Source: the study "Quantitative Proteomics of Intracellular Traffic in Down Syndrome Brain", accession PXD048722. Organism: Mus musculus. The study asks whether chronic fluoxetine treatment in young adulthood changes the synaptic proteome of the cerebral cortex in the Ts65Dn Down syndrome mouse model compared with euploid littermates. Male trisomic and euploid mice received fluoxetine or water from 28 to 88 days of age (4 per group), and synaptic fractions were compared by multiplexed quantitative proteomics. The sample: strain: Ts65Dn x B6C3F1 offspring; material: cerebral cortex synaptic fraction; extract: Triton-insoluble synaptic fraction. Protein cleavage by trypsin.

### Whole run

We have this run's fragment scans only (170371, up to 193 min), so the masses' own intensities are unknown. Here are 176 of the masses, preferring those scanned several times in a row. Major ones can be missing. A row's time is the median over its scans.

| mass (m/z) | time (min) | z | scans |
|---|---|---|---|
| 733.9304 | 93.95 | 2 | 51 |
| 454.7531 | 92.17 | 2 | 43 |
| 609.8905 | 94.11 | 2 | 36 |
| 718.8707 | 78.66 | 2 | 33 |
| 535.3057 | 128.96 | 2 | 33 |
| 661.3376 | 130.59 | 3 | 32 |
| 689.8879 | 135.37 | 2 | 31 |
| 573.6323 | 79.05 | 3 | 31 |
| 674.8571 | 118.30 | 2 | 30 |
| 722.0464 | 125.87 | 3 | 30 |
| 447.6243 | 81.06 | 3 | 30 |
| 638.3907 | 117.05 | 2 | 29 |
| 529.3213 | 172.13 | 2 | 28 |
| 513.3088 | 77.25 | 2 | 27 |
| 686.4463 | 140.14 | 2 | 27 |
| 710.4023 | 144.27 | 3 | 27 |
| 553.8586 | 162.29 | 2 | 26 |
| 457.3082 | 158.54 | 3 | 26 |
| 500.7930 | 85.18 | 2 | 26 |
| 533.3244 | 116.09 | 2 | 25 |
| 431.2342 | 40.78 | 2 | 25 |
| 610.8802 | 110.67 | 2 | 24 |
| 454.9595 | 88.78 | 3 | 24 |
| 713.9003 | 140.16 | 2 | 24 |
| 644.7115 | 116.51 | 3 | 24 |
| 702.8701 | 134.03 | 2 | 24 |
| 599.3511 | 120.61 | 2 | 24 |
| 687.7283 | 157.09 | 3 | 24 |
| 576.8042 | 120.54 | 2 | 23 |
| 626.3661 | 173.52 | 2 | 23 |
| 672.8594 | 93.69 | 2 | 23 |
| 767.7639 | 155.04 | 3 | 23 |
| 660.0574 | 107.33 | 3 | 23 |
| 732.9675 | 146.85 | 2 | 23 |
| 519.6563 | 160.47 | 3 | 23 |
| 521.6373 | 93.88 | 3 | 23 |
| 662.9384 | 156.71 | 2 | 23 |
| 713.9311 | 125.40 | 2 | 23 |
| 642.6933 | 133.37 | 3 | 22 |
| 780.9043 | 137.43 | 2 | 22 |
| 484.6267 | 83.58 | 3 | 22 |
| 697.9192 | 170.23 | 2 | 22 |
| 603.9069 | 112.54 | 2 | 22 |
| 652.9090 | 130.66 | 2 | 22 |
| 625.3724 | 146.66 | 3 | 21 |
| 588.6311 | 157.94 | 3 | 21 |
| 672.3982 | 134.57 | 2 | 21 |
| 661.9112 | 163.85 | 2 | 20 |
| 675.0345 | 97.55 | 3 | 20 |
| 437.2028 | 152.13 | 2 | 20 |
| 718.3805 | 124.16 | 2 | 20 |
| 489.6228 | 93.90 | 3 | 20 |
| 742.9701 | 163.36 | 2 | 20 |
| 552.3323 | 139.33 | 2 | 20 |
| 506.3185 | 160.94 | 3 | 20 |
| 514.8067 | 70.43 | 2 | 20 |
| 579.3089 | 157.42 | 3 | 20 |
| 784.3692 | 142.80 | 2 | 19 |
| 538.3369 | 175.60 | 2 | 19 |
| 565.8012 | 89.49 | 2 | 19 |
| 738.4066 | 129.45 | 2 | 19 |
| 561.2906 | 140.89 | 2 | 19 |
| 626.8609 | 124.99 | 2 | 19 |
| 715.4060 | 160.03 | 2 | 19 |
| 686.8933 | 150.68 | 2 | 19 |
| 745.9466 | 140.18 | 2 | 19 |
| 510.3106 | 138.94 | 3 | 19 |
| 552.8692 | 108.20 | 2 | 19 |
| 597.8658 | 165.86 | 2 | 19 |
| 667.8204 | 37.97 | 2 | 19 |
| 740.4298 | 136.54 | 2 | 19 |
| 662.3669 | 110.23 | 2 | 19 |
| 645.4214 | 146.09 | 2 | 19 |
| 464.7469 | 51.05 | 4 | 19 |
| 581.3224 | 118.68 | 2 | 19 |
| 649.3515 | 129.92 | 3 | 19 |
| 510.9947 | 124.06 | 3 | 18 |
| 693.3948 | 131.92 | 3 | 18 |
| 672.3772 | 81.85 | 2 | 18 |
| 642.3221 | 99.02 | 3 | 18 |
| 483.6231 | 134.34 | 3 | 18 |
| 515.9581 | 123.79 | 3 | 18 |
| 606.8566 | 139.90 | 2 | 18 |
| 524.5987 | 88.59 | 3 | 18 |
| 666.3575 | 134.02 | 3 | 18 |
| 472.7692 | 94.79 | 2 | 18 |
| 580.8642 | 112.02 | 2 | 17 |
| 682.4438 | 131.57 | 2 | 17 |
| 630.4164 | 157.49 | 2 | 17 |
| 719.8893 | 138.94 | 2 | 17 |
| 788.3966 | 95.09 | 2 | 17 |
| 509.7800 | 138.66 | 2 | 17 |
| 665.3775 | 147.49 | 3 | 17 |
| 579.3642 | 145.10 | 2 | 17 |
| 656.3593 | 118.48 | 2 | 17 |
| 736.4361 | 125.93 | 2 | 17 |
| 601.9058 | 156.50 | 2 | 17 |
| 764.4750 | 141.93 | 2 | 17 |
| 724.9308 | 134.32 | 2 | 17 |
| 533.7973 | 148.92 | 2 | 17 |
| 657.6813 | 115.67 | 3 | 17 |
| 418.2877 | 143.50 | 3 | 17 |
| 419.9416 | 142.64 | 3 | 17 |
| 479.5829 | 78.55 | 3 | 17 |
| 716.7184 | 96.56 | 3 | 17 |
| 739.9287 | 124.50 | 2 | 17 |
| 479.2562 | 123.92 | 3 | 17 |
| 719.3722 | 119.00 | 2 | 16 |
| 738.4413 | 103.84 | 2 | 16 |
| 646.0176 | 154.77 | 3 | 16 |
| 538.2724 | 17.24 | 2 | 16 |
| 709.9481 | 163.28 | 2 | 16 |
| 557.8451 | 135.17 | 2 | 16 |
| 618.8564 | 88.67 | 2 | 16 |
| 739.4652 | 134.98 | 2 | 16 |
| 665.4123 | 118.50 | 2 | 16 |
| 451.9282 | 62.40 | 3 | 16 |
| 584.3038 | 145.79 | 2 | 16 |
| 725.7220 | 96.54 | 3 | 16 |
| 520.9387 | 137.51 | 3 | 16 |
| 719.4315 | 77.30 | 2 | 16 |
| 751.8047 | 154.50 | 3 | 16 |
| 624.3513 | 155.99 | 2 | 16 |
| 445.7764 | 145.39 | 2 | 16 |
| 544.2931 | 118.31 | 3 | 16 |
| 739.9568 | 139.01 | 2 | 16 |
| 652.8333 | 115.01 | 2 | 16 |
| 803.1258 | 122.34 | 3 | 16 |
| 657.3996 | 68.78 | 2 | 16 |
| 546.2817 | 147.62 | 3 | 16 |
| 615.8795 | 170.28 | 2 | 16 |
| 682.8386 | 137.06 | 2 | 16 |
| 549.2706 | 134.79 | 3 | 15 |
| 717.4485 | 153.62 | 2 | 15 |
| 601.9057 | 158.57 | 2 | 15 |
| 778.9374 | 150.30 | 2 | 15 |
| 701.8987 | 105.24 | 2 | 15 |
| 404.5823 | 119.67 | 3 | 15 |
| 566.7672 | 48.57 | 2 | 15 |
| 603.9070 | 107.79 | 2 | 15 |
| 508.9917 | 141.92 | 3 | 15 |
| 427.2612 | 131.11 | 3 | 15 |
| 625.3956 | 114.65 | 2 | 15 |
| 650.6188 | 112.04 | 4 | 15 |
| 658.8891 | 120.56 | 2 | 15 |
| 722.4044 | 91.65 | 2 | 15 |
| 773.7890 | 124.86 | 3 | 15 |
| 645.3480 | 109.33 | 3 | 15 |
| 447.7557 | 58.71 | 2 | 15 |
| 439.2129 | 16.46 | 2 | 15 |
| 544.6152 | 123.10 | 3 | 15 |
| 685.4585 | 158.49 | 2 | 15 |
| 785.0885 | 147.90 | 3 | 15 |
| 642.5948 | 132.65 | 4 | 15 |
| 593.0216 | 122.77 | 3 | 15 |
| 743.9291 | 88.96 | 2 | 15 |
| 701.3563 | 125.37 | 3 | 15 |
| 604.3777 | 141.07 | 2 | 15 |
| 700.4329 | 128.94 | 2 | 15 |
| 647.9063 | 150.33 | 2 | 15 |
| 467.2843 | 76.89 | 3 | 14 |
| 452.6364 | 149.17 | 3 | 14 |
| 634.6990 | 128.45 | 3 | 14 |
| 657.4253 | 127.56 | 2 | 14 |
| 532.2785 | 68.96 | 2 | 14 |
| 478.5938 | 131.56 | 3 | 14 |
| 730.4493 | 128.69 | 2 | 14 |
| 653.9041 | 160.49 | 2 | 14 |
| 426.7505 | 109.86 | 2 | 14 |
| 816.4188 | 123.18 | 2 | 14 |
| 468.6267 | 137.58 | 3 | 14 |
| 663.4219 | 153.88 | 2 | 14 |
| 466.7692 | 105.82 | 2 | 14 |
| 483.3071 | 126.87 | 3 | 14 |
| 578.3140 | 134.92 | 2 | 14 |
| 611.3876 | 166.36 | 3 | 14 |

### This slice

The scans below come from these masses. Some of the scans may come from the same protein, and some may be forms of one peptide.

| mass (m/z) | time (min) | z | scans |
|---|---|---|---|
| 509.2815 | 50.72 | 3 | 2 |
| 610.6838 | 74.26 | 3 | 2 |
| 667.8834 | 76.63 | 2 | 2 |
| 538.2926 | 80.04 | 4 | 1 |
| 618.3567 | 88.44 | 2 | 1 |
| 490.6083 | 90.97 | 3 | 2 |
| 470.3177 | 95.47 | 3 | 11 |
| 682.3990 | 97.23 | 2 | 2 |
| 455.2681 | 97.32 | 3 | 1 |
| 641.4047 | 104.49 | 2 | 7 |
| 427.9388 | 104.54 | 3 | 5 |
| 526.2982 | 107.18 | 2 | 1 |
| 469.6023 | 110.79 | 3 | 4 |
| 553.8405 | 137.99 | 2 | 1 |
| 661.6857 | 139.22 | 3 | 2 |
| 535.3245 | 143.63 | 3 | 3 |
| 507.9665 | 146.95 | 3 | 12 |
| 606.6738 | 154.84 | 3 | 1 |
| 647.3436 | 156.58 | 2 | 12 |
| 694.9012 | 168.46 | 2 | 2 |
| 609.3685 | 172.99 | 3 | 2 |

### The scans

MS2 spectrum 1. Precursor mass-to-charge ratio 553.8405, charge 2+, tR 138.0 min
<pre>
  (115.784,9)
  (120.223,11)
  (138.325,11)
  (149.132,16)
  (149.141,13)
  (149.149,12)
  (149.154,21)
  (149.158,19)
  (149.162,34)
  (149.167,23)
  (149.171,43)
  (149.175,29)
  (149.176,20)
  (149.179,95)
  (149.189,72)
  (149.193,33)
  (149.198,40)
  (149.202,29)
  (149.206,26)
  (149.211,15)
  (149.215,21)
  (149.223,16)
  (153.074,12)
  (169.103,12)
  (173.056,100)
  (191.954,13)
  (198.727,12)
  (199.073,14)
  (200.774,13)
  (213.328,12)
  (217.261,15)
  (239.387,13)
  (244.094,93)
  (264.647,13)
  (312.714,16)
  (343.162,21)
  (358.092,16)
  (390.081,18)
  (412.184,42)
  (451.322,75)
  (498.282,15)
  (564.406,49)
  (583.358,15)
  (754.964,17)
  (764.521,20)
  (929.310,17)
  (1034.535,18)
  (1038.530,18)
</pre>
Leading candidate: no peptide assigned

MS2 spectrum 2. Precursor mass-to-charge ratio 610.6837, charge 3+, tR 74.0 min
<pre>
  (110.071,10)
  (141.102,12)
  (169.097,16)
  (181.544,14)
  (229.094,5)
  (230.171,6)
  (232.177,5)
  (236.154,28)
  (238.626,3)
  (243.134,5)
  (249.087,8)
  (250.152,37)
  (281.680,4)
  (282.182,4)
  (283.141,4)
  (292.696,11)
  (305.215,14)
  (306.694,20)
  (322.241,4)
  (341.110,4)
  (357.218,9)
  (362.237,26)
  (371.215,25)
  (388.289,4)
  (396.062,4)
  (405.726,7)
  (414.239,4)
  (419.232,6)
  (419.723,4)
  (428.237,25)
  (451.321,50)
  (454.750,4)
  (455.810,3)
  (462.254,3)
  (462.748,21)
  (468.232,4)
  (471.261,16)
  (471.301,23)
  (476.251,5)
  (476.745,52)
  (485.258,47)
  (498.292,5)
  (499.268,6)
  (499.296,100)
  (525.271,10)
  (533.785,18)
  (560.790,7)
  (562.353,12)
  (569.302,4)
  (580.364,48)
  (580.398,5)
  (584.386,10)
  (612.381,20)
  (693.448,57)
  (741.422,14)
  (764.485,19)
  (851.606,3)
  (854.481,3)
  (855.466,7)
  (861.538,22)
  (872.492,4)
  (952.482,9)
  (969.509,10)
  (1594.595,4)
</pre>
Leading candidate: (+304.21)-GHLENNPALEK(+304.21)
Match probability: 0.99
Alternative assignments: nothing close
From: Large ribosomal subunit protein uL10 (Rplp0, P14869)
Peak assignments:
<pre>
  (110.071,10) H immonium
  (141.102,12) PA-CO internal
  (169.097,16) PA internal
  (181.544,14) ?
  (229.094,5) NN internal
  (230.171,6) ?
  (232.177,5) ?
  (236.154,28) ?
  (238.626,3) ?
  (243.134,5) LE internal
  (249.087,8) ?
  (250.152,37) b2++
  (281.680,4) y2-H2O++
  (282.182,4) PAL internal
  (283.141,4) NPA internal
  (292.696,11) ?
  (305.215,14) intact tag
  (306.694,20) b3++
  (322.241,4) ?
  (341.110,4) ?
  (357.218,9) ?
  (362.237,26) b1
  (371.215,25) b4++
  (388.289,4) ?
  (396.062,4) ?
  (405.726,7) ?
  (414.239,4) ?
  (419.232,6) b5-H2O++
  (419.723,4) b5-NH3++
  (428.237,25) b5++
  (451.321,50) y1
  (454.750,4) ?
  (455.810,3) ?
  (462.254,3) ?
  (462.748,21) ?
  (468.232,4) ?
  (471.261,16) ?
  (471.301,23) a2
  (476.251,5) b6-H2O++
  (476.745,52) b6-NH3++
  (485.258,47) b6++
  (498.292,5) ?
  (499.268,6) ?
  (499.296,100) b2
  (525.271,10) b7-NH3++
  (533.785,18) b7++
  (560.790,7) b8-NH3++
  (562.353,12) y2-H2O
  (569.302,4) b8++
  (580.364,48) y2
  (580.398,5) ?
  (584.386,10) a3
  (612.381,20) b3
  (693.448,57) y3
  (741.422,14) b4
  (764.485,19) y4
  (851.606,3) ?
  (854.481,3) ?
  (855.466,7) b5
  (861.538,22) y5
  (872.492,4) ?
  (952.482,9) b6-NH3
  (969.509,10) b6
  (1594.595,4) ?
</pre>

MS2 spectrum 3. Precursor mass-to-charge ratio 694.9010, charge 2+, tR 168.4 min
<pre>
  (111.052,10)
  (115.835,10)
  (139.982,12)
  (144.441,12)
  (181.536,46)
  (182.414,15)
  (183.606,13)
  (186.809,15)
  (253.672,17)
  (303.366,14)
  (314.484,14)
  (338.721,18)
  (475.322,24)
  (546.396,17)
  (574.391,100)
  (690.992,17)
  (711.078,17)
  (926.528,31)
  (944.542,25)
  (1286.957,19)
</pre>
Leading candidate: (+304.21)-GLVPADSLAEI
Match probability: 0.90
Alternative assignments: nothing close
From: SH3 and cysteine-rich domain-containing protein 2 (Stac2, Q8R1B0)
Peak assignments:
<pre>
  (111.052,10) ?
  (115.835,10) ?
  (139.982,12) ?
  (144.441,12) ?
  (181.536,46) ?
  (182.414,15) ?
  (183.606,13) ?
  (186.809,15) ?
  (253.672,17) ?
  (303.366,14) ?
  (314.484,14) ?
  (338.721,18) ?
  (475.322,24) b2
  (546.396,17) a3
  (574.391,100) b3
  (690.992,17) ?
  (711.078,17) ?
  (926.528,31) b7-H2O
  (944.542,25) b7
  (1286.957,19) ?
</pre>

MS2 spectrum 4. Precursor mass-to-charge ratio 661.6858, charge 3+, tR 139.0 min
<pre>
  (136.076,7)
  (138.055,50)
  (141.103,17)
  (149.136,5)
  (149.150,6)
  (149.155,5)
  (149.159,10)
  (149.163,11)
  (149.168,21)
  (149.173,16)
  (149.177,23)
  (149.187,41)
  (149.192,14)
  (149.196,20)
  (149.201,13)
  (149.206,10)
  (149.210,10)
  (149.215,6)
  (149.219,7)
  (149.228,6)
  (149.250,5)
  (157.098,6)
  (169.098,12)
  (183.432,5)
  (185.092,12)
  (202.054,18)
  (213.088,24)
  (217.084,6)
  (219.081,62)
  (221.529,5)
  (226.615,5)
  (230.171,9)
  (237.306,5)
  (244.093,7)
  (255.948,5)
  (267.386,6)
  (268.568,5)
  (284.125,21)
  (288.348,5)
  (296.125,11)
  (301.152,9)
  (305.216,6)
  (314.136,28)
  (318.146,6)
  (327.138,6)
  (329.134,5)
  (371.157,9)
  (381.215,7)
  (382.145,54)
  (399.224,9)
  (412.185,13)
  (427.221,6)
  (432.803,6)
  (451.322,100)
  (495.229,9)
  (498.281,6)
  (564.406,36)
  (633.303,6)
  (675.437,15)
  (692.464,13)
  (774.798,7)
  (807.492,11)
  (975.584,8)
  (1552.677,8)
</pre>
Leading candidate: AM(+15.99)YLPDTLSPADQLK(+304.21)
Match probability: 0.99
Alternative assignments: nothing close
From: Mitochondrial proton/calcium exchanger protein (Letm1, Q9Z2I0)
Peak assignments:
<pre>
  (136.076,7) Y immonium
  (138.055,50) ?
  (141.103,17) ?
  (149.136,5) ?
  (149.150,6) ?
  (149.155,5) ?
  (149.159,10) ?
  (149.163,11) ?
  (149.168,21) ?
  (149.173,16) ?
  (149.177,23) ?
  (149.187,41) ?
  (149.192,14) ?
  (149.196,20) ?
  (149.201,13) ?
  (149.206,10) ?
  (149.210,10) ?
  (149.215,6) ?
  (149.219,7) ?
  (149.228,6) ?
  (149.250,5) ?
  (157.098,6) ?
  (169.098,12) ?
  (183.432,5) ?
  (185.092,12) ?
  (202.054,18) ?
  (213.088,24) ?
  (217.084,6) ?
  (219.081,62) b2
  (221.529,5) ?
  (226.615,5) ?
  (230.171,9) ?
  (237.306,5) ?
  (244.093,7) ?
  (255.948,5) ?
  (267.386,6) ?
  (268.568,5) ?
  (284.125,21) PAD internal
  (288.348,5) ?
  (296.125,11) PDT-H2O internal
  (301.152,9) ?
  (305.216,6) intact tag
  (314.136,28) PDT internal
  (318.146,6) b3-CH4SO
  (327.138,6) ?
  (329.134,5) ?
  (371.157,9) SPAD internal
  (381.215,7) ?
  (382.145,54) b3
  (399.224,9) TLSP internal
  (412.185,13) PADQ internal
  (427.221,6) LPDT internal
  (432.803,6) ?
  (451.322,100) y1
  (495.229,9) b4
  (498.281,6) ?
  (564.406,36) y2
  (633.303,6) ?
  (675.437,15) y3-NH3
  (692.464,13) y3
  (774.798,7) ?
  (807.492,11) y4
  (975.584,8) y6
  (1552.677,8) ?
</pre>

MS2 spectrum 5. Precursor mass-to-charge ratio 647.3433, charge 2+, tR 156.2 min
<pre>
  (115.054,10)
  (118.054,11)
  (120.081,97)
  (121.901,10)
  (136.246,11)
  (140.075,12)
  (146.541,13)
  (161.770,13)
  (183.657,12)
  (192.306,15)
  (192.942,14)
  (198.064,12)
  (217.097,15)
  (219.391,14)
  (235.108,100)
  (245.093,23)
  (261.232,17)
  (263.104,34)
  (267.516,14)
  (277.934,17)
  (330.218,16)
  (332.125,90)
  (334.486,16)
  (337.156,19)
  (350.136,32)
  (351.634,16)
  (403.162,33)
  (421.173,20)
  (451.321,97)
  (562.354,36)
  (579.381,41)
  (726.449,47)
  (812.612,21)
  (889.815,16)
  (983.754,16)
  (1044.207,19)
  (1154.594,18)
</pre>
Leading candidate: DFSAFFQK(+304.21)
Match probability: 0.99
Alternative assignments: nothing close
From: Mitochondrial proton/calcium exchanger protein (Letm1, Q9Z2I0)
Peak assignments:
<pre>
  (115.054,10) ?
  (118.054,11) ?
  (120.081,97) F immonium
  (121.901,10) ?
  (136.246,11) ?
  (140.075,12) ?
  (146.541,13) ?
  (161.770,13) ?
  (183.657,12) ?
  (192.306,15) ?
  (192.942,14) ?
  (198.064,12) ?
  (217.097,15) ?
  (219.391,14) ?
  (235.108,100) a2
  (245.093,23) b2-H2O
  (261.232,17) ?
  (263.104,34) b2
  (267.516,14) ?
  (277.934,17) ?
  (330.218,16) ?
  (332.125,90) b3-H2O
  (334.486,16) ?
  (337.156,19) ?
  (350.136,32) b3
  (351.634,16) ?
  (403.162,33) b4-H2O
  (421.173,20) b4
  (451.321,97) y1
  (562.354,36) y2-NH3
  (579.381,41) y2
  (726.449,47) y3
  (812.612,21) ?
  (889.815,16) ?
  (983.754,16) ?
  (1044.207,19) ?
  (1154.594,18) ?
</pre>

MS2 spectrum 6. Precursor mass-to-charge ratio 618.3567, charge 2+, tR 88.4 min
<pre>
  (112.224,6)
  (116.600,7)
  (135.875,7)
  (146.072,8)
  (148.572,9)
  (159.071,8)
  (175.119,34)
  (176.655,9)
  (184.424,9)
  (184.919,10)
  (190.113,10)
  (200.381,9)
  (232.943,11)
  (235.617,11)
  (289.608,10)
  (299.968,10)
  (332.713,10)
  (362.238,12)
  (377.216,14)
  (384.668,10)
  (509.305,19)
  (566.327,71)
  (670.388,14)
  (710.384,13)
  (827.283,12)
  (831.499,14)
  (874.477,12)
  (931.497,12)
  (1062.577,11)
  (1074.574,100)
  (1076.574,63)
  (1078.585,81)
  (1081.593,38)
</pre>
Leading candidate: (+304.21)-GFGPPVTTR
Match probability: 0.98
Alternative assignments: nothing close
From: Receptor-type tyrosine-protein phosphatase T (Ptprt, Q99M80)
Peak assignments:
<pre>
  (112.224,6) ?
  (116.600,7) ?
  (135.875,7) ?
  (146.072,8) ?
  (148.572,9) ?
  (159.071,8) ?
  (175.119,34) y1
  (176.655,9) ?
  (184.424,9) ?
  (184.919,10) ?
  (190.113,10) ?
  (200.381,9) ?
  (232.943,11) ?
  (235.617,11) ?
  (289.608,10) ?
  (299.968,10) ?
  (332.713,10) ?
  (362.238,12) b1
  (377.216,14) y3
  (384.668,10) ?
  (509.305,19) b2
  (566.327,71) b3
  (670.388,14) y6
  (710.384,13) y7-NH3
  (827.283,12) ?
  (831.499,14) ?
  (874.477,12) y8
  (931.497,12) ?
  (1062.577,11) ?
  (1074.574,100) ?
  (1076.574,63) ?
  (1078.585,81) ?
  (1081.593,38) ?
</pre>

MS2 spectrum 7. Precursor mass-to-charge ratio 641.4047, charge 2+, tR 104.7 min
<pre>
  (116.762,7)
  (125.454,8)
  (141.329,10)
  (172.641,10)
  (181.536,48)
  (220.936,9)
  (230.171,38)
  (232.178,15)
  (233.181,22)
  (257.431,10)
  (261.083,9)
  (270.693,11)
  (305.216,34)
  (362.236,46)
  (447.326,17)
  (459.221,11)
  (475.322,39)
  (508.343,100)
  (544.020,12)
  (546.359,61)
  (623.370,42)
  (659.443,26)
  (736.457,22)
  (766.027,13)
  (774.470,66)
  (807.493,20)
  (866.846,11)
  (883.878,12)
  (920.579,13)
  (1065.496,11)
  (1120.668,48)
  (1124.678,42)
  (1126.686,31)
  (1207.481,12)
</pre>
Leading candidate: (+304.21)-GLALDGK(+304.21)
Match probability: 0.85
Alternative assignments: (+304.21)-GIALDGK(+304.21) (0.15)
From: S-arrestin (Sag, P20443) (or a close relative)
Peak assignments (first sequence):
<pre>
  (116.762,7) ?
  (125.454,8) ?
  (141.329,10) ?
  (172.641,10) ?
  (181.536,48) ?
  (220.936,9) ?
  (230.171,38) ?
  (232.178,15) ?
  (233.181,22) ?
  (257.431,10) ?
  (261.083,9) ?
  (270.693,11) ?
  (305.216,34) intact tag
  (362.236,46) b1
  (447.326,17) a2
  (459.221,11) ?
  (475.322,39) b2
  (508.343,100) y2
  (544.020,12) ?
  (546.359,61) b3
  (623.370,42) y3
  (659.443,26) b4
  (736.457,22) y4
  (766.027,13) ?
  (774.470,66) b5
  (807.493,20) y5
  (866.846,11) ?
  (883.878,12) ?
  (920.579,13) y6
  (1065.496,11) ?
  (1120.668,48) ?
  (1124.678,42) ?
  (1126.686,31) ?
  (1207.481,12) ?
</pre>

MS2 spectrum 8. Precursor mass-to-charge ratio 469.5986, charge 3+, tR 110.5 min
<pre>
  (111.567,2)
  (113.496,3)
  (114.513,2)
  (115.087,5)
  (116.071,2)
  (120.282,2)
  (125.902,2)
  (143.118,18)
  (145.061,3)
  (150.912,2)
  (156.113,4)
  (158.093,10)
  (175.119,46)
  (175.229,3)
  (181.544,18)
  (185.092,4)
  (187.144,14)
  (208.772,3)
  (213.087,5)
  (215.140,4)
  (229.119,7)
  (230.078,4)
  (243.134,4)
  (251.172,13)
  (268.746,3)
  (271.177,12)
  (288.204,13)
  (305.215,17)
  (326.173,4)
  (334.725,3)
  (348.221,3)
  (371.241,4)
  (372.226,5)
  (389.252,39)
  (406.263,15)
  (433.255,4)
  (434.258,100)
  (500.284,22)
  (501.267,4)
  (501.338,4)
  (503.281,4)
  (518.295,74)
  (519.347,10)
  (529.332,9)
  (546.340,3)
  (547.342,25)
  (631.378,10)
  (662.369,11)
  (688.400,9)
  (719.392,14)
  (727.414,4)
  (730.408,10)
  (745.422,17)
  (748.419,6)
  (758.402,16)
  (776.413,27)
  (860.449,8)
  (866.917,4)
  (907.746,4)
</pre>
Leading candidate: (+304.21)-EIDGGLETLR
Match probability: 0.99
Alternative assignments: nothing close
From: Electron transfer flavoprotein subunit beta (Etfb, Q9DCW4)
Peak assignments:
<pre>
  (111.567,2) ?
  (113.496,3) ?
  (114.513,2) ?
  (115.087,5) ?
  (116.071,2) ?
  (120.282,2) ?
  (125.902,2) ?
  (143.118,18) ?
  (145.061,3) ?
  (150.912,2) ?
  (156.113,4) ?
  (158.093,10) y1-NH3
  (175.119,46) y1
  (175.229,3) ?
  (181.544,18) ?
  (185.092,4) ?
  (187.144,14) TL-CO internal
  (208.772,3) ?
  (213.087,5) ?
  (215.140,4) TL internal
  (229.119,7) ID internal
  (230.078,4) DGG internal
  (243.134,4) LE internal
  (251.172,13) ?
  (268.746,3) ?
  (271.177,12) y2-NH3
  (288.204,13) y2
  (305.215,17) intact tag
  (326.173,4) ?
  (334.725,3) ?
  (348.221,3) ?
  (371.241,4) y3-H2O
  (372.226,5) y3-NH3
  (389.252,39) y3
  (406.263,15) a1
  (433.255,4) ?
  (434.258,100) b1
  (500.284,22) y4-H2O
  (501.267,4) y4-NH3
  (501.338,4) ?
  (503.281,4) ?
  (518.295,74) y4
  (519.347,10) a2
  (529.332,9) b2-H2O
  (546.340,3) ?
  (547.342,25) b2
  (631.378,10) y5
  (662.369,11) b3
  (688.400,9) y6
  (719.392,14) b4
  (727.414,4) y7-H2O
  (730.408,10) ?
  (745.422,17) y7
  (748.419,6) a5
  (758.402,16) b5-H2O
  (776.413,27) b5
  (860.449,8) y8
  (866.917,4) ?
  (907.746,4) ?
</pre>

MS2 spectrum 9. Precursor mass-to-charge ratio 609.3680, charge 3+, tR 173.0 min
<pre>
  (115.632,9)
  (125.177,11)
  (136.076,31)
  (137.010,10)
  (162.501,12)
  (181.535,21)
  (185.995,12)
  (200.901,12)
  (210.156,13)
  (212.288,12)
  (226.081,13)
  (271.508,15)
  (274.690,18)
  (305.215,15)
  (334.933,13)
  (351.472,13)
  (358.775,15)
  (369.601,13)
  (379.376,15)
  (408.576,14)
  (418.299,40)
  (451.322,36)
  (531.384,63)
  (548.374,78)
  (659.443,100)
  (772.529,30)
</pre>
Leading candidate: (+304.21)-IIQLLDDYPK(+304.21)
Match probability: 0.99
Alternative assignments: nothing close
From: Large ribosomal subunit protein uL10 (Rplp0, P14869)
Peak assignments:
<pre>
  (115.632,9) ?
  (125.177,11) ?
  (136.076,31) Y immonium
  (137.010,10) ?
  (162.501,12) ?
  (181.535,21) ?
  (185.995,12) ?
  (200.901,12) ?
  (210.156,13) ?
  (212.288,12) ?
  (226.081,13) ?
  (271.508,15) ?
  (274.690,18) y2++
  (305.215,15) intact tag
  (334.933,13) ?
  (351.472,13) ?
  (358.775,15) ?
  (369.601,13) ?
  (379.376,15) ?
  (408.576,14) ?
  (418.299,40) b1
  (451.322,36) y1
  (531.384,63) b2
  (548.374,78) y2
  (659.443,100) b3
  (772.529,30) b4
</pre>

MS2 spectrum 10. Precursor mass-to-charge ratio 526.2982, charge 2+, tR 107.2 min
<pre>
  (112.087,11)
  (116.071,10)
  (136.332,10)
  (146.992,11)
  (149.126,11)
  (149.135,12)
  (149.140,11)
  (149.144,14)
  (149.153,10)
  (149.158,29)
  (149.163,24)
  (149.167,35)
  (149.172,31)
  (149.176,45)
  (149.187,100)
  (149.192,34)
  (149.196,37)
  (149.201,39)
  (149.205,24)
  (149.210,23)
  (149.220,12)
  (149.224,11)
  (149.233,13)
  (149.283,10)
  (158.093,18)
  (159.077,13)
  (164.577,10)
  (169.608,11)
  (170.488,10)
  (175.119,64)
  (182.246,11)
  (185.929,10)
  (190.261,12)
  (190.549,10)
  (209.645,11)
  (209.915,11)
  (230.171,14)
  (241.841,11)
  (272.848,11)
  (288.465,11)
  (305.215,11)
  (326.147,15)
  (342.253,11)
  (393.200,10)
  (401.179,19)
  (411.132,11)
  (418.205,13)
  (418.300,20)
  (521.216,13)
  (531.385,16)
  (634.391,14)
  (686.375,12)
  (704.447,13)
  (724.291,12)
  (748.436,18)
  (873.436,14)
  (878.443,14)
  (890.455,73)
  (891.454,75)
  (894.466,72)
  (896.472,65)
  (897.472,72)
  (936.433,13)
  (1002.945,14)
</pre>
Leading candidate: (+304.21)-LLCGGER
Match probability: 0.90
Alternative assignments: nothing close
From: Aldehyde dehydrogenase X, mitochondrial (Aldh1b1, Q9CZS1)
Peak assignments:
<pre>
  (112.087,11) R-NH3 immonium
  (116.071,10) ?
  (136.332,10) ?
  (146.992,11) ?
  (149.126,11) ?
  (149.135,12) ?
  (149.140,11) ?
  (149.144,14) ?
  (149.153,10) ?
  (149.158,29) ?
  (149.163,24) ?
  (149.167,35) ?
  (149.172,31) ?
  (149.176,45) ?
  (149.187,100) ?
  (149.192,34) ?
  (149.196,37) ?
  (149.201,39) ?
  (149.205,24) ?
  (149.210,23) ?
  (149.220,12) ?
  (149.224,11) ?
  (149.233,13) ?
  (149.283,10) ?
  (158.093,18) y1-NH3
  (159.077,13) ?
  (164.577,10) ?
  (169.608,11) ?
  (170.488,10) ?
  (175.119,64) y1
  (182.246,11) ?
  (185.929,10) ?
  (190.261,12) ?
  (190.549,10) ?
  (209.645,11) ?
  (209.915,11) ?
  (230.171,14) ?
  (241.841,11) ?
  (272.848,11) ?
  (288.465,11) ?
  (305.215,11) intact tag
  (326.147,15) ?
  (342.253,11) ?
  (393.200,10) ?
  (401.179,19) y4-NH3
  (411.132,11) ?
  (418.205,13) y4
  (418.300,20) b1
  (521.216,13) y5
  (531.385,16) b2
  (634.391,14) b3
  (686.375,12) ?
  (704.447,13) ?
  (724.291,12) ?
  (748.436,18) b5
  (873.436,14) ?
  (878.443,14) ?
  (890.455,73) ?
  (891.454,75) ?
  (894.466,72) ?
  (896.472,65) ?
  (897.472,72) ?
  (936.433,13) ?
  (1002.945,14) ?
</pre>

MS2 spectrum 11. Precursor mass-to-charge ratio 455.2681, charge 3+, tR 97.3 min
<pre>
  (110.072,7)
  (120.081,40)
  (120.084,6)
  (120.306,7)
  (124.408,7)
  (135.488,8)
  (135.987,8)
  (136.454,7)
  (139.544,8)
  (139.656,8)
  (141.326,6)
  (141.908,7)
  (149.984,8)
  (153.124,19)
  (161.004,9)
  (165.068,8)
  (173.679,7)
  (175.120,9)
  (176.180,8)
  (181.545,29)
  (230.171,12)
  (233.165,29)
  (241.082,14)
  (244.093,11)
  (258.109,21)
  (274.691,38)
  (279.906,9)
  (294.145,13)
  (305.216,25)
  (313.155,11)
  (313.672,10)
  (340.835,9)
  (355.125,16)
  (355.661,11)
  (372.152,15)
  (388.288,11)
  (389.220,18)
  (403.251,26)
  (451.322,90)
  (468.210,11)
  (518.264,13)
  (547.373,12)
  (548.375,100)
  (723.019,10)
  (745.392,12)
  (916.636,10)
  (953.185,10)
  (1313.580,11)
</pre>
Leading candidate: FLQENLAPK(+304.21)
Match probability: 0.98
Alternative assignments: nothing close
From: Isovaleryl-CoA dehydrogenase, mitochondrial (Ivd, Q9JHI5)
Peak assignments:
<pre>
  (110.072,7) ?
  (120.081,40) F immonium
  (120.084,6) ?
  (120.306,7) ?
  (124.408,7) ?
  (135.488,8) ?
  (135.987,8) ?
  (136.454,7) ?
  (139.544,8) ?
  (139.656,8) ?
  (141.326,6) ?
  (141.908,7) ?
  (149.984,8) ?
  (153.124,19) ?
  (161.004,9) ?
  (165.068,8) ?
  (173.679,7) ?
  (175.120,9) ?
  (176.180,8) ?
  (181.545,29) ?
  (230.171,12) ?
  (233.165,29) a2
  (241.082,14) ?
  (244.093,11) EN internal
  (258.109,21) QE internal
  (274.691,38) y2++
  (279.906,9) ?
  (294.145,13) ?
  (305.216,25) intact tag
  (313.155,11) ?
  (313.672,10) ?
  (340.835,9) ?
  (355.125,16) ?
  (355.661,11) ?
  (372.152,15) QEN internal
  (388.288,11) ?
  (389.220,18) b3
  (403.251,26) ?
  (451.322,90) y1
  (468.210,11) ?
  (518.264,13) b4
  (547.373,12) ?
  (548.375,100) y2
  (723.019,10) ?
  (745.392,12) b6
  (916.636,10) ?
  (953.185,10) ?
  (1313.580,11) ?
</pre>

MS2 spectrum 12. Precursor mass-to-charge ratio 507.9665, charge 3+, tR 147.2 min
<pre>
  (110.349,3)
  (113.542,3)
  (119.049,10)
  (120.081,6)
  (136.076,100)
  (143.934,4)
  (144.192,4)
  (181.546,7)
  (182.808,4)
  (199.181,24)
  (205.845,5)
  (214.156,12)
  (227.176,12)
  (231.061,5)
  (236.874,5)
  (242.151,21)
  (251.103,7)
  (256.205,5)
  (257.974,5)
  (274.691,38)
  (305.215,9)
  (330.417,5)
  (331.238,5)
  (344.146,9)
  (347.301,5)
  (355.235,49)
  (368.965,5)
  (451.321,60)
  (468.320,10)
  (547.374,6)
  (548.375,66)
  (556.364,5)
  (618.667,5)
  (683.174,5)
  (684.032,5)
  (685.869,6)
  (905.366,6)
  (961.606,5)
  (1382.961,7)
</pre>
Against scan 9, the neutral mass is about 304.20 Da lighter. The peaks in common include scan 9's y1, y2 and y2++. Moved by the same mass: scan 9's b2 to 227.176, b3 to 355.235, b4 to 468.320.
Leading candidate: IIQLLDDYPK(+304.21)
Match probability: 0.99
Alternative assignments: nothing close
From: Large ribosomal subunit protein uL10 (Rplp0, P14869)
Peak assignments:
<pre>
  (110.349,3) ?
  (113.542,3) ?
  (119.049,10) ?
  (120.081,6) ?
  (136.076,100) Y immonium
  (143.934,4) ?
  (144.192,4) ?
  (181.546,7) ?
  (182.808,4) ?
  (199.181,24) a2
  (205.845,5) ?
  (214.156,12) IQ-CO internal
  (227.176,12) b2
  (231.061,5) DD internal
  (236.874,5) ?
  (242.151,21) IQ internal
  (251.103,7) ?
  (256.205,5) ?
  (257.974,5) ?
  (274.691,38) y2++
  (305.215,9) intact tag
  (330.417,5) ?
  (331.238,5) ?
  (344.146,9) LDD internal
  (347.301,5) ?
  (355.235,49) b3
  (368.965,5) ?
  (451.321,60) y1
  (468.320,10) b4
  (547.374,6) ?
  (548.375,66) y2
  (556.364,5) ?
  (618.667,5) ?
  (683.174,5) ?
  (684.032,5) ?
  (685.869,6) ?
  (905.366,6) ?
  (961.606,5) ?
  (1382.961,7) ?
</pre>

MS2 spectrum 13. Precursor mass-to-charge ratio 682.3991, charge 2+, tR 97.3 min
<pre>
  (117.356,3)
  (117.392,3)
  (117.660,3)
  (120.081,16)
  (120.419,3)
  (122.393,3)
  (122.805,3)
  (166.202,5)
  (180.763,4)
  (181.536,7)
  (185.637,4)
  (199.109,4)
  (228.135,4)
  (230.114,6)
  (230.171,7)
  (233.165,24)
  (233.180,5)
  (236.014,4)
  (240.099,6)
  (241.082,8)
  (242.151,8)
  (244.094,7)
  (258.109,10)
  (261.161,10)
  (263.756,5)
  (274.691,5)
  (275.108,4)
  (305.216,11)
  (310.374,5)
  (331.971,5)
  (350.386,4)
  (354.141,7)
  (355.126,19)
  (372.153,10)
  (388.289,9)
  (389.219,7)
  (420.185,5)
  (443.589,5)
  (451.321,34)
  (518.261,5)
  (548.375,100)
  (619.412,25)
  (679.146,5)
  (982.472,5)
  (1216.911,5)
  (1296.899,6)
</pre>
The same neutral mass as scan 11, at another charge and at about the same time. The peaks in common include scan 11's b3, b4, y1 and y2.
Leading candidate: FLQENLAPK(+304.21)
Match probability: 0.99
Alternative assignments: nothing close
From: Isovaleryl-CoA dehydrogenase, mitochondrial (Ivd, Q9JHI5)
Peak assignments:
<pre>
  (117.356,3) ?
  (117.392,3) ?
  (117.660,3) ?
  (120.081,16) F immonium
  (120.419,3) ?
  (122.393,3) ?
  (122.805,3) ?
  (166.202,5) ?
  (180.763,4) ?
  (181.536,7) ?
  (185.637,4) ?
  (199.109,4) ?
  (228.135,4) NL internal
  (230.114,6) QE-CO internal
  (230.171,7) ?
  (233.165,24) a2
  (233.180,5) ?
  (236.014,4) ?
  (240.099,6) QE-H2O internal
  (241.082,8) ?
  (242.151,8) LQ internal
  (244.094,7) EN internal
  (258.109,10) QE internal
  (261.161,10) b2
  (263.756,5) ?
  (274.691,5) ?
  (275.108,4) ?
  (305.216,11) intact tag
  (310.374,5) ?
  (331.971,5) ?
  (350.386,4) ?
  (354.141,7) QEN-H2O internal
  (355.126,19) ?
  (372.153,10) QEN internal
  (388.289,9) ?
  (389.219,7) b3
  (420.185,5) ?
  (443.589,5) ?
  (451.321,34) y1
  (518.261,5) b4
  (548.375,100) y2
  (619.412,25) y3
  (679.146,5) ?
  (982.472,5) ?
  (1216.911,5) ?
  (1296.899,6) ?
</pre>

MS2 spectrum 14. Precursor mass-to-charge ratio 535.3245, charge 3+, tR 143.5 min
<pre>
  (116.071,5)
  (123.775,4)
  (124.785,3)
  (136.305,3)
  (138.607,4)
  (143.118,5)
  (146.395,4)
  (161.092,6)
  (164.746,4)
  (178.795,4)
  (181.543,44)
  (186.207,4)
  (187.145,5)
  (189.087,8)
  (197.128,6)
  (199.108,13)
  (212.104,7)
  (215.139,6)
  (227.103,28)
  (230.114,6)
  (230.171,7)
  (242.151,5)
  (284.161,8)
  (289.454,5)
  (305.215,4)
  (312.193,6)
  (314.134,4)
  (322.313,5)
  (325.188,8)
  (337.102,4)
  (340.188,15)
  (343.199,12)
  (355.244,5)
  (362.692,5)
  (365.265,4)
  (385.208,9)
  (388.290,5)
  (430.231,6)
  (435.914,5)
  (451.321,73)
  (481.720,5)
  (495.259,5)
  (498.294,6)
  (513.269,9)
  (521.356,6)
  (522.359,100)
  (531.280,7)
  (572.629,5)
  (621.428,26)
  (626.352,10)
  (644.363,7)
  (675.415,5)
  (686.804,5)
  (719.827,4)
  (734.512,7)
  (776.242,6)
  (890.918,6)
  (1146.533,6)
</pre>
Leading candidate: STLQTLPEIVAK(+304.21)
Match probability: 0.99
Alternative assignments: nothing close
From: Mitochondrial proton/calcium exchanger protein (Letm1, Q9Z2I0)
Peak assignments:
<pre>
  (116.071,5) ?
  (123.775,4) ?
  (124.785,3) ?
  (136.305,3) ?
  (138.607,4) ?
  (143.118,5) ?
  (146.395,4) ?
  (161.092,6) a2
  (164.746,4) ?
  (178.795,4) ?
  (181.543,44) ?
  (186.207,4) ?
  (187.145,5) TL-CO internal
  (189.087,8) b2
  (197.128,6) TL-H2O internal
  (199.108,13) PE-CO internal
  (212.104,7) QT-H2O internal
  (215.139,6) TL internal
  (227.103,28) PE internal
  (230.114,6) QT internal
  (230.171,7) ?
  (242.151,5) LQ internal
  (284.161,8) b3-H2O
  (289.454,5) ?
  (305.215,4) intact tag
  (312.193,6) TLP internal
  (314.134,4) ?
  (322.313,5) ?
  (325.188,8) TLQ-H2O internal
  (337.102,4) ?
  (340.188,15) LPE internal
  (343.199,12) TLQ internal
  (355.244,5) ?
  (362.692,5) ?
  (365.265,4) ?
  (385.208,9) ?
  (388.290,5) ?
  (430.231,6) b4
  (435.914,5) ?
  (451.321,73) y1
  (481.720,5) ?
  (495.259,5) ?
  (498.294,6) ?
  (513.269,9) b5-H2O
  (521.356,6) ?
  (522.359,100) y2
  (531.280,7) b5
  (572.629,5) ?
  (621.428,26) y3
  (626.352,10) b6-H2O
  (644.363,7) b6
  (675.415,5) ?
  (686.804,5) ?
  (719.827,4) ?
  (734.512,7) y4
  (776.242,6) ?
  (890.918,6) ?
  (1146.533,6) ?
</pre>

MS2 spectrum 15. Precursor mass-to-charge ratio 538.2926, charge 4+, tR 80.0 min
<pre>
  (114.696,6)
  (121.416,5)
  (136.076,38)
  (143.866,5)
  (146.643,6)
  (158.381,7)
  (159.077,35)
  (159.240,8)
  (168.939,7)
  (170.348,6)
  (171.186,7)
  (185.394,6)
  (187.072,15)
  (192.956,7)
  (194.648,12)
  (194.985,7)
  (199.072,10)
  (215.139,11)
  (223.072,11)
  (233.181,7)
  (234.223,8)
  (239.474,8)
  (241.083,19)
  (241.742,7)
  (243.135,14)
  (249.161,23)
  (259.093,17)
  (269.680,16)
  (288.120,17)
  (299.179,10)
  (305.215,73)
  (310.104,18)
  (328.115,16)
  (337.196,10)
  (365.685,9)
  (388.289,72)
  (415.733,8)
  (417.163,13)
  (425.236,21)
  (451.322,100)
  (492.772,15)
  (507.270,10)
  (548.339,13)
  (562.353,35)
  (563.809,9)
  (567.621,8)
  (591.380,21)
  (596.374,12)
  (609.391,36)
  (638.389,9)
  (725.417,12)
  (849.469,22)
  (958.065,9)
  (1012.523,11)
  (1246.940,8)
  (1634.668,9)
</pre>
Leading candidate: TGEEK(+304.21)YIEESAASK(+304.21)
Match probability: 0.99
Alternative assignments: nothing close
From: Mitochondrial proton/calcium exchanger protein (Letm1, Q9Z2I0)
Peak assignments:
<pre>
  (114.696,6) ?
  (121.416,5) ?
  (136.076,38) Y immonium
  (143.866,5) ?
  (146.643,6) ?
  (158.381,7) ?
  (159.077,35) b2
  (159.240,8) ?
  (168.939,7) ?
  (170.348,6) ?
  (171.186,7) ?
  (185.394,6) ?
  (187.072,15) ?
  (192.956,7) ?
  (194.648,12) ?
  (194.985,7) ?
  (199.072,10) ?
  (215.139,11) ?
  (223.072,11) ?
  (233.181,7) ?
  (234.223,8) ?
  (239.474,8) ?
  (241.083,19) ?
  (241.742,7) ?
  (243.135,14) ?
  (249.161,23) ?
  (259.093,17) ?
  (269.680,16) y2++
  (288.120,17) b3
  (299.179,10) ?
  (305.215,73) intact tag
  (310.104,18) ?
  (328.115,16) ?
  (337.196,10) ?
  (365.685,9) ?
  (388.289,72) ?
  (415.733,8) ?
  (417.163,13) b4
  (425.236,21) b5++
  (451.322,100) y1
  (492.772,15) ?
  (507.270,10) ?
  (548.339,13) ?
  (562.353,35) ?
  (563.809,9) ?
  (567.621,8) ?
  (591.380,21) y3-H2O
  (596.374,12) ?
  (609.391,36) y3
  (638.389,9) ?
  (725.417,12) EK(+304.21)Y internal
  (849.469,22) b5
  (958.065,9) ?
  (1012.523,11) b6
  (1246.940,8) ?
  (1634.668,9) ?
</pre>

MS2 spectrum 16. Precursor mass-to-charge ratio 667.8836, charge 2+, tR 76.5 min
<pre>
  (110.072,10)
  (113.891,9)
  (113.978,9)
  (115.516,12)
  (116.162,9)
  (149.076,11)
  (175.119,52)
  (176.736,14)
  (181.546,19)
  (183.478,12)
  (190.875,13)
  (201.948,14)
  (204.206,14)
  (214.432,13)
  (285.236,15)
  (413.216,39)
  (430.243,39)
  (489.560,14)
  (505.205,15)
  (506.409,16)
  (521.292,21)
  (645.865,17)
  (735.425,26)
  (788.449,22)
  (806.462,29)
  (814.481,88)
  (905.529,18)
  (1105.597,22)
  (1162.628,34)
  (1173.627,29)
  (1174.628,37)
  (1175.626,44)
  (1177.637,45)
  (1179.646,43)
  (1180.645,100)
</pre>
Leading candidate: (+304.21)-TDLTAVPASR
Match probability: 0.80
Alternative assignments: something unlisted (0.20)
From: Isovaleryl-CoA dehydrogenase, mitochondrial (Ivd, Q9JHI5), if the peptide is right
Peak assignments:
<pre>
  (110.072,10) ?
  (113.891,9) ?
  (113.978,9) ?
  (115.516,12) ?
  (116.162,9) ?
  (149.076,11) ?
  (175.119,52) y1
  (176.736,14) ?
  (181.546,19) ?
  (183.478,12) ?
  (190.875,13) ?
  (201.948,14) ?
  (204.206,14) ?
  (214.432,13) ?
  (285.236,15) ?
  (413.216,39) y4-NH3
  (430.243,39) y4
  (489.560,14) ?
  (505.205,15) ?
  (506.409,16) ?
  (521.292,21) b2
  (645.865,17) ?
  (735.425,26) b4
  (788.449,22) b5-H2O
  (806.462,29) b5
  (814.481,88) y8
  (905.529,18) b6
  (1105.597,22) ?
  (1162.628,34) ?
  (1173.627,29) ?
  (1174.628,37) ?
  (1175.626,44) ?
  (1177.637,45) ?
  (1179.646,43) ?
  (1180.645,100) ?
</pre>

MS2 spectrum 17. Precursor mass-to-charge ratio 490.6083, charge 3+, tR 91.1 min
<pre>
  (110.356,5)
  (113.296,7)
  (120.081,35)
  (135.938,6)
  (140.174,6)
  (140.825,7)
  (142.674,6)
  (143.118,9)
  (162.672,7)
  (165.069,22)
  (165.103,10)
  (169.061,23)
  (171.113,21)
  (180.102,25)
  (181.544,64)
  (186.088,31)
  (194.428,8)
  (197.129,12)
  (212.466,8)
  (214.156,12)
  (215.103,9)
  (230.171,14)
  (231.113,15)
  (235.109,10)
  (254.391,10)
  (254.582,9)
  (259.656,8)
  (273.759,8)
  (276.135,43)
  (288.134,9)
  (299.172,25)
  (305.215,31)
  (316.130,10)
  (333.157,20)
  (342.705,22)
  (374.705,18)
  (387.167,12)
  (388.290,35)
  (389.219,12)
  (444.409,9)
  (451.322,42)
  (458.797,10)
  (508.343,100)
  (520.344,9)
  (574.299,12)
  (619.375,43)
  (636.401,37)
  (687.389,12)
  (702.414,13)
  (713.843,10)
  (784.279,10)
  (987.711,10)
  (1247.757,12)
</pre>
Leading candidate: IGQFQLM(+15.99)QGK(+304.21)
Match probability: 0.99
Alternative assignments: nothing close
From: Isovaleryl-CoA dehydrogenase, mitochondrial (Ivd, Q9JHI5)
Peak assignments:
<pre>
  (110.356,5) ?
  (113.296,7) ?
  (120.081,35) F immonium
  (135.938,6) ?
  (140.174,6) ?
  (140.825,7) ?
  (142.674,6) ?
  (143.118,9) a2
  (162.672,7) ?
  (165.069,22) ?
  (165.103,10) ?
  (169.061,23) ?
  (171.113,21) b2
  (180.102,25) ?
  (181.544,64) ?
  (186.088,31) ?
  (194.428,8) ?
  (197.129,12) ?
  (212.466,8) ?
  (214.156,12) ?
  (215.103,9) ?
  (230.171,14) ?
  (231.113,15) ?
  (235.109,10) ?
  (254.391,10) ?
  (254.582,9) ?
  (259.656,8) ?
  (273.759,8) ?
  (276.135,43) ?
  (288.134,9) ?
  (299.172,25) b3
  (305.215,31) intact tag
  (316.130,10) ?
  (333.157,20) GQF internal
  (342.705,22) ?
  (374.705,18) ?
  (387.167,12) ?
  (388.290,35) ?
  (389.219,12) FQL internal
  (444.409,9) ?
  (451.322,42) y1
  (458.797,10) ?
  (508.343,100) y2
  (520.344,9) ?
  (574.299,12) b5
  (619.375,43) y3-NH3
  (636.401,37) y3
  (687.389,12) b6
  (702.414,13) ?
  (713.843,10) ?
  (784.279,10) ?
  (987.711,10) ?
  (1247.757,12) ?
</pre>

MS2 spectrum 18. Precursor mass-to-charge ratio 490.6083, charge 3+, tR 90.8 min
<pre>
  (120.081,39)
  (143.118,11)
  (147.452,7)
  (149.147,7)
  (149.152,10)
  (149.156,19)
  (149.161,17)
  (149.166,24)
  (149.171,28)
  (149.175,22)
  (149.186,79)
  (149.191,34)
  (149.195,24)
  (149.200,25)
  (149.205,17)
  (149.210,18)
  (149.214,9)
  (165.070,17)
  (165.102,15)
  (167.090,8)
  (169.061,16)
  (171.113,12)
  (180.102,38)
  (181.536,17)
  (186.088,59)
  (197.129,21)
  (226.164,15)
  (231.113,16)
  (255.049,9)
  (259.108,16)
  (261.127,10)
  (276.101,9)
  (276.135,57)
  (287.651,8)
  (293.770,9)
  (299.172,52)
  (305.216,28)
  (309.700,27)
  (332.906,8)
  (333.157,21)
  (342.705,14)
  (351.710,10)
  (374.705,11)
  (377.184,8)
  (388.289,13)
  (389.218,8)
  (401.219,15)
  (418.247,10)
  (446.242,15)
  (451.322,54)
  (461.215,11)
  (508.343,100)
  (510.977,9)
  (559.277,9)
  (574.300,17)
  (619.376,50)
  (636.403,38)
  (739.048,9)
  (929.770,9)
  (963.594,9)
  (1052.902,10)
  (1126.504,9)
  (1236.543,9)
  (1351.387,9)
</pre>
The same precursor as scan 17 and at about the same time. Recurring here: that scan's b2, b3, b5, y1, y2 and y3.
Leading candidate: IGQFQLM(+15.99)QGK(+304.21)
Match probability: 0.99
Alternative assignments: nothing close
From: Isovaleryl-CoA dehydrogenase, mitochondrial (Ivd, Q9JHI5)
Peak assignments:
<pre>
  (120.081,39) F immonium
  (143.118,11) a2
  (147.452,7) ?
  (149.147,7) ?
  (149.152,10) ?
  (149.156,19) ?
  (149.161,17) ?
  (149.166,24) ?
  (149.171,28) ?
  (149.175,22) ?
  (149.186,79) ?
  (149.191,34) ?
  (149.195,24) ?
  (149.200,25) ?
  (149.205,17) ?
  (149.210,18) ?
  (149.214,9) ?
  (165.070,17) ?
  (165.102,15) ?
  (167.090,8) ?
  (169.061,16) ?
  (171.113,12) b2
  (180.102,38) ?
  (181.536,17) ?
  (186.088,59) ?
  (197.129,21) ?
  (226.164,15) y1++
  (231.113,16) ?
  (255.049,9) ?
  (259.108,16) ?
  (261.127,10) ?
  (276.101,9) ?
  (276.135,57) ?
  (287.651,8) ?
  (293.770,9) ?
  (299.172,52) b3
  (305.216,28) intact tag
  (309.700,27) ?
  (332.906,8) ?
  (333.157,21) GQF internal
  (342.705,14) ?
  (351.710,10) ?
  (374.705,11) ?
  (377.184,8) ?
  (388.289,13) ?
  (389.218,8) FQL internal
  (401.219,15) ?
  (418.247,10) a4
  (446.242,15) b4
  (451.322,54) y1
  (461.215,11) GQFQ internal
  (508.343,100) y2
  (510.977,9) ?
  (559.277,9) ?
  (574.300,17) b5
  (619.376,50) y3-NH3
  (636.403,38) y3
  (739.048,9) ?
  (929.770,9) ?
  (963.594,9) ?
  (1052.902,10) ?
  (1126.504,9) ?
  (1236.543,9) ?
  (1351.387,9) ?
</pre>

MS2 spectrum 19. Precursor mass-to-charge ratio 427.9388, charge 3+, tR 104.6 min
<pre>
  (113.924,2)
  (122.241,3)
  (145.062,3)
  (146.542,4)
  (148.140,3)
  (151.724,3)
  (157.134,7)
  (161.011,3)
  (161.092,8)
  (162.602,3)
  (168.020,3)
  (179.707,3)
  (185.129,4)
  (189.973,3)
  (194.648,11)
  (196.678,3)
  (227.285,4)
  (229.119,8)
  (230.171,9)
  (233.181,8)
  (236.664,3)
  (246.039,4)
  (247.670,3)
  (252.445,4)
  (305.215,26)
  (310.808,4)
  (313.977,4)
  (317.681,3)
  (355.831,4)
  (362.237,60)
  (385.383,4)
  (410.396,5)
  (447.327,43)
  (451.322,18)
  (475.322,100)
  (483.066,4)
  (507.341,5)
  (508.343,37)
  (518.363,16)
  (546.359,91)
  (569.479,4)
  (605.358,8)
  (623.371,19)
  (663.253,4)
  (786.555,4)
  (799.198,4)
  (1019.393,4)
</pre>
Same neutral mass as scan 7, in a different charge state and at about the same time. The peaks in common include that scan's b1, b2, b3, y2 and y3.
Leading candidate: (+304.21)-GLALDGK(+304.21)
Match probability: 0.85
Alternative assignments: (+304.21)-GIALDGK(+304.21) (0.15)
From: S-arrestin (Sag, P20443) (or a close relative)
Peak assignments (first sequence):
<pre>
  (113.924,2) ?
  (122.241,3) ?
  (145.062,3) ?
  (146.542,4) ?
  (148.140,3) ?
  (151.724,3) ?
  (157.134,7) LA-CO internal
  (161.011,3) ?
  (161.092,8) ?
  (162.602,3) ?
  (168.020,3) ?
  (179.707,3) ?
  (185.129,4) LA internal
  (189.973,3) ?
  (194.648,11) ?
  (196.678,3) ?
  (227.285,4) ?
  (229.119,8) LD internal
  (230.171,9) ?
  (233.181,8) ?
  (236.664,3) ?
  (246.039,4) ?
  (247.670,3) ?
  (252.445,4) ?
  (305.215,26) intact tag
  (310.808,4) ?
  (313.977,4) ?
  (317.681,3) ?
  (355.831,4) ?
  (362.237,60) b1
  (385.383,4) ?
  (410.396,5) ?
  (447.327,43) a2
  (451.322,18) y1
  (475.322,100) b2
  (483.066,4) ?
  (507.341,5) ?
  (508.343,37) y2
  (518.363,16) a3
  (546.359,91) b3
  (569.479,4) ?
  (605.358,8) y3-H2O
  (623.371,19) y3
  (663.253,4) ?
  (786.555,4) ?
  (799.198,4) ?
  (1019.393,4) ?
</pre>

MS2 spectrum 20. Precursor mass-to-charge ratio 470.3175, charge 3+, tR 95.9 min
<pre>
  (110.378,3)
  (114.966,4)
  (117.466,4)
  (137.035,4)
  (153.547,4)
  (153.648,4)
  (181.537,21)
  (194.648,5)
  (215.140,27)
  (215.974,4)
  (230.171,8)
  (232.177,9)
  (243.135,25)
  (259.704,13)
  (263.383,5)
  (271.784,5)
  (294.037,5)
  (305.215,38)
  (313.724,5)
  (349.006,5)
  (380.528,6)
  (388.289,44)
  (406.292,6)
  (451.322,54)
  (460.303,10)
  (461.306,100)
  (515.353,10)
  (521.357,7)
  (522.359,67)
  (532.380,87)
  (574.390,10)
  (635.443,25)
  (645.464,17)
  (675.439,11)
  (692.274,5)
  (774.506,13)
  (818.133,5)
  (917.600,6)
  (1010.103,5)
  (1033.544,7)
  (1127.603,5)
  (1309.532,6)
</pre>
Leading candidate: VK(+304.21)LELAK(+304.21)
Match probability: 0.99
Alternative assignments: nothing close
From: Mitochondrial proton/calcium exchanger protein (Letm1, Q9Z2I0)
Peak assignments:
<pre>
  (110.378,3) ?
  (114.966,4) ?
  (117.466,4) ?
  (137.035,4) ?
  (153.547,4) ?
  (153.648,4) ?
  (181.537,21) ?
  (194.648,5) ?
  (215.140,27) ?
  (215.974,4) ?
  (230.171,8) ?
  (232.177,9) ?
  (243.135,25) ?
  (259.704,13) ?
  (263.383,5) ?
  (271.784,5) ?
  (294.037,5) ?
  (305.215,38) intact tag
  (313.724,5) ?
  (349.006,5) ?
  (380.528,6) ?
  (388.289,44) ?
  (406.292,6) ?
  (451.322,54) y1
  (460.303,10) ?
  (461.306,100) ?
  (515.353,10) b2-NH3
  (521.357,7) ?
  (522.359,67) y2
  (532.380,87) b2
  (574.390,10) ?
  (635.443,25) y3
  (645.464,17) b3
  (675.439,11) K(+304.21)LE internal
  (692.274,5) ?
  (774.506,13) b4
  (818.133,5) ?
  (917.600,6) ?
  (1010.103,5) ?
  (1033.544,7) ?
  (1127.603,5) ?
  (1309.532,6) ?
</pre>

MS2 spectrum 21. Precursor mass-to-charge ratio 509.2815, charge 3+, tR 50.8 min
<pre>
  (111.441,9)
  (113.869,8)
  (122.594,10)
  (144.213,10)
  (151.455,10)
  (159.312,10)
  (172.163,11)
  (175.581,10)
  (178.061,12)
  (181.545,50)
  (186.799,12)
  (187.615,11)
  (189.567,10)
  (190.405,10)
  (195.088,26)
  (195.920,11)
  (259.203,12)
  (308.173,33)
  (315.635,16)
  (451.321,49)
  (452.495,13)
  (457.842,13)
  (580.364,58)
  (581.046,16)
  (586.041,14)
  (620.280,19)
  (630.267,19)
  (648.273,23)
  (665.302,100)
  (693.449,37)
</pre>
Relative to scan 2, the neutral mass is about 304.21 Da lighter. Shared peaks include scan 2's y1, y2 and y3. Shifted by that mass: that scan's b2 to 195.088, b3 to 308.173, b6 to 665.302.
Leading candidate: GHLENNPALEK(+304.21)
Match probability: 0.99
Alternative assignments: nothing close
From: Large ribosomal subunit protein uL10 (Rplp0, P14869)
Peak assignments:
<pre>
  (111.441,9) ?
  (113.869,8) ?
  (122.594,10) ?
  (144.213,10) ?
  (151.455,10) ?
  (159.312,10) ?
  (172.163,11) ?
  (175.581,10) ?
  (178.061,12) ?
  (181.545,50) ?
  (186.799,12) ?
  (187.615,11) ?
  (189.567,10) ?
  (190.405,10) ?
  (195.088,26) b2
  (195.920,11) ?
  (259.203,12) ?
  (308.173,33) b3
  (315.635,16) ?
  (451.321,49) y1
  (452.495,13) ?
  (457.842,13) ?
  (580.364,58) y2
  (581.046,16) ?
  (586.041,14) ?
  (620.280,19) ?
  (630.267,19) ?
  (648.273,23) b6-NH3
  (665.302,100) b6
  (693.449,37) y3
</pre>

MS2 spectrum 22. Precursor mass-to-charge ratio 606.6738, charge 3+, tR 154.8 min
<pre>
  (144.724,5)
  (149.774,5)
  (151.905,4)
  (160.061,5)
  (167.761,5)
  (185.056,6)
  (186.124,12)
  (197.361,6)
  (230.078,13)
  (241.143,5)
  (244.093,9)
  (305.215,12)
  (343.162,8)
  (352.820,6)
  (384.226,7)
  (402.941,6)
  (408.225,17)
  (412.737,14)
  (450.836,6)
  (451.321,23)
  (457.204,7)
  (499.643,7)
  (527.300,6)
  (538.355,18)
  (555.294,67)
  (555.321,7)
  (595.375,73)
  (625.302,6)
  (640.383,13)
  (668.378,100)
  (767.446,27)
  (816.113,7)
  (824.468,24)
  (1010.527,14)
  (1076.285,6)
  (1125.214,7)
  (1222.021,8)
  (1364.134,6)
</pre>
Leading candidate: (+304.21)-CFIVGADNVGSK(+304.21)
Match probability: 0.99
Alternative assignments: nothing close
From: Large ribosomal subunit protein uL10 (Rplp0, P14869)
Peak assignments:
<pre>
  (144.724,5) ?
  (149.774,5) ?
  (151.905,4) ?
  (160.061,5) ?
  (167.761,5) ?
  (185.056,6) ?
  (186.124,12) ?
  (197.361,6) ?
  (230.078,13) DN internal
  (241.143,5) ?
  (244.093,9) GAD internal
  (305.215,12) intact tag
  (343.162,8) VGAD internal
  (352.820,6) ?
  (384.226,7) ?
  (402.941,6) ?
  (408.225,17) b1
  (412.737,14) ?
  (450.836,6) ?
  (451.321,23) y1
  (457.204,7) ?
  (499.643,7) ?
  (527.300,6) a2
  (538.355,18) y2
  (555.294,67) b2
  (555.321,7) ?
  (595.375,73) y3
  (625.302,6) ?
  (640.383,13) a3
  (668.378,100) b3
  (767.446,27) b4
  (816.113,7) ?
  (824.468,24) b5
  (1010.527,14) b7
  (1076.285,6) ?
  (1125.214,7) ?
  (1222.021,8) ?
  (1364.134,6) ?
</pre>

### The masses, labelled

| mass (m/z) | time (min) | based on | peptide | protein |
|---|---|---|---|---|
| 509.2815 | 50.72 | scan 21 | GHLENNPALEK(+304.21) | Rplp0 |
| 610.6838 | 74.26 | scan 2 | (+304.21)-GHLENNPALEK(+304.21) | Rplp0 |
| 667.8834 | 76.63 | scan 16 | (+304.21)-TDLTAVPASR (uncertain) | Ivd, if the peptide is right |
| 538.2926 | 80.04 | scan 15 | TGEEK(+304.21)YIEESAASK(+304.21) | Letm1 |
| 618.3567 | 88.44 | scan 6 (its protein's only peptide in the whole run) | (+304.21)-GFGPPVTTR | Ptprt (rests on one peptide) |
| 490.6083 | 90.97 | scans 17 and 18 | IGQFQLM(+15.99)QGK(+304.21) | Ivd |
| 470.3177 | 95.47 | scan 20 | VK(+304.21)LELAK(+304.21) | Letm1 |
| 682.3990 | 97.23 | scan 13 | FLQENLAPK(+304.21) | Ivd |
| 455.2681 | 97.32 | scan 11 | FLQENLAPK(+304.21) | Ivd |
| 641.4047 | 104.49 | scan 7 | (+304.21)-GLALDGK(+304.21) | Sag (or a close relative) |
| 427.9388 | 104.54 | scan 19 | (+304.21)-GLALDGK(+304.21) | Sag (or a close relative) |
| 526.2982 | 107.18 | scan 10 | (+304.21)-LLCGGER | Aldh1b1 |
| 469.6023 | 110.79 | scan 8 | (+304.21)-EIDGGLETLR | Etfb |
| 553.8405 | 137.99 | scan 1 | not assigned | - |
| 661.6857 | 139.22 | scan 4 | AM(+15.99)YLPDTLSPADQLK(+304.21) | Letm1 |
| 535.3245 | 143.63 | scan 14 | STLQTLPEIVAK(+304.21) | Letm1 |
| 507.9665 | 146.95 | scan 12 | IIQLLDDYPK(+304.21) | Rplp0 |
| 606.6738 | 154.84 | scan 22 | (+304.21)-CFIVGADNVGSK(+304.21) | Rplp0 |
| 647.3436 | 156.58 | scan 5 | DFSAFFQK(+304.21) | Letm1 |
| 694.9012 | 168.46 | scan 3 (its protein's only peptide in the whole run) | (+304.21)-GLVPADSLAEI | Stac2 (rests on one peptide) |
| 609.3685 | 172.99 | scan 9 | (+304.21)-IIQLLDDYPK(+304.21) | Rplp0 |

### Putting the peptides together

- Scans 2, 9, 12, 21 and 22: 3 peptides of Large ribosomal subunit protein uL10 (Rplp0, P14869). These scans cover residues 17-38 and 67-77 of its 317 residues.
- Scans 4, 5, 14, 15 and 20: 5 peptides of Mitochondrial proton/calcium exchanger protein (Letm1, Q9Z2I0). These scans cover residues 255-261, 284-291, 419-445 and 592-605 of its 738 residues.
- Scans 11, 13, 17 and 18: 2 peptides of Isovaleryl-CoA dehydrogenase, mitochondrial (Ivd, Q9JHI5). These scans cover residues 57-65 and 317-326 of its 424 residues. Scan 16 may belong here too.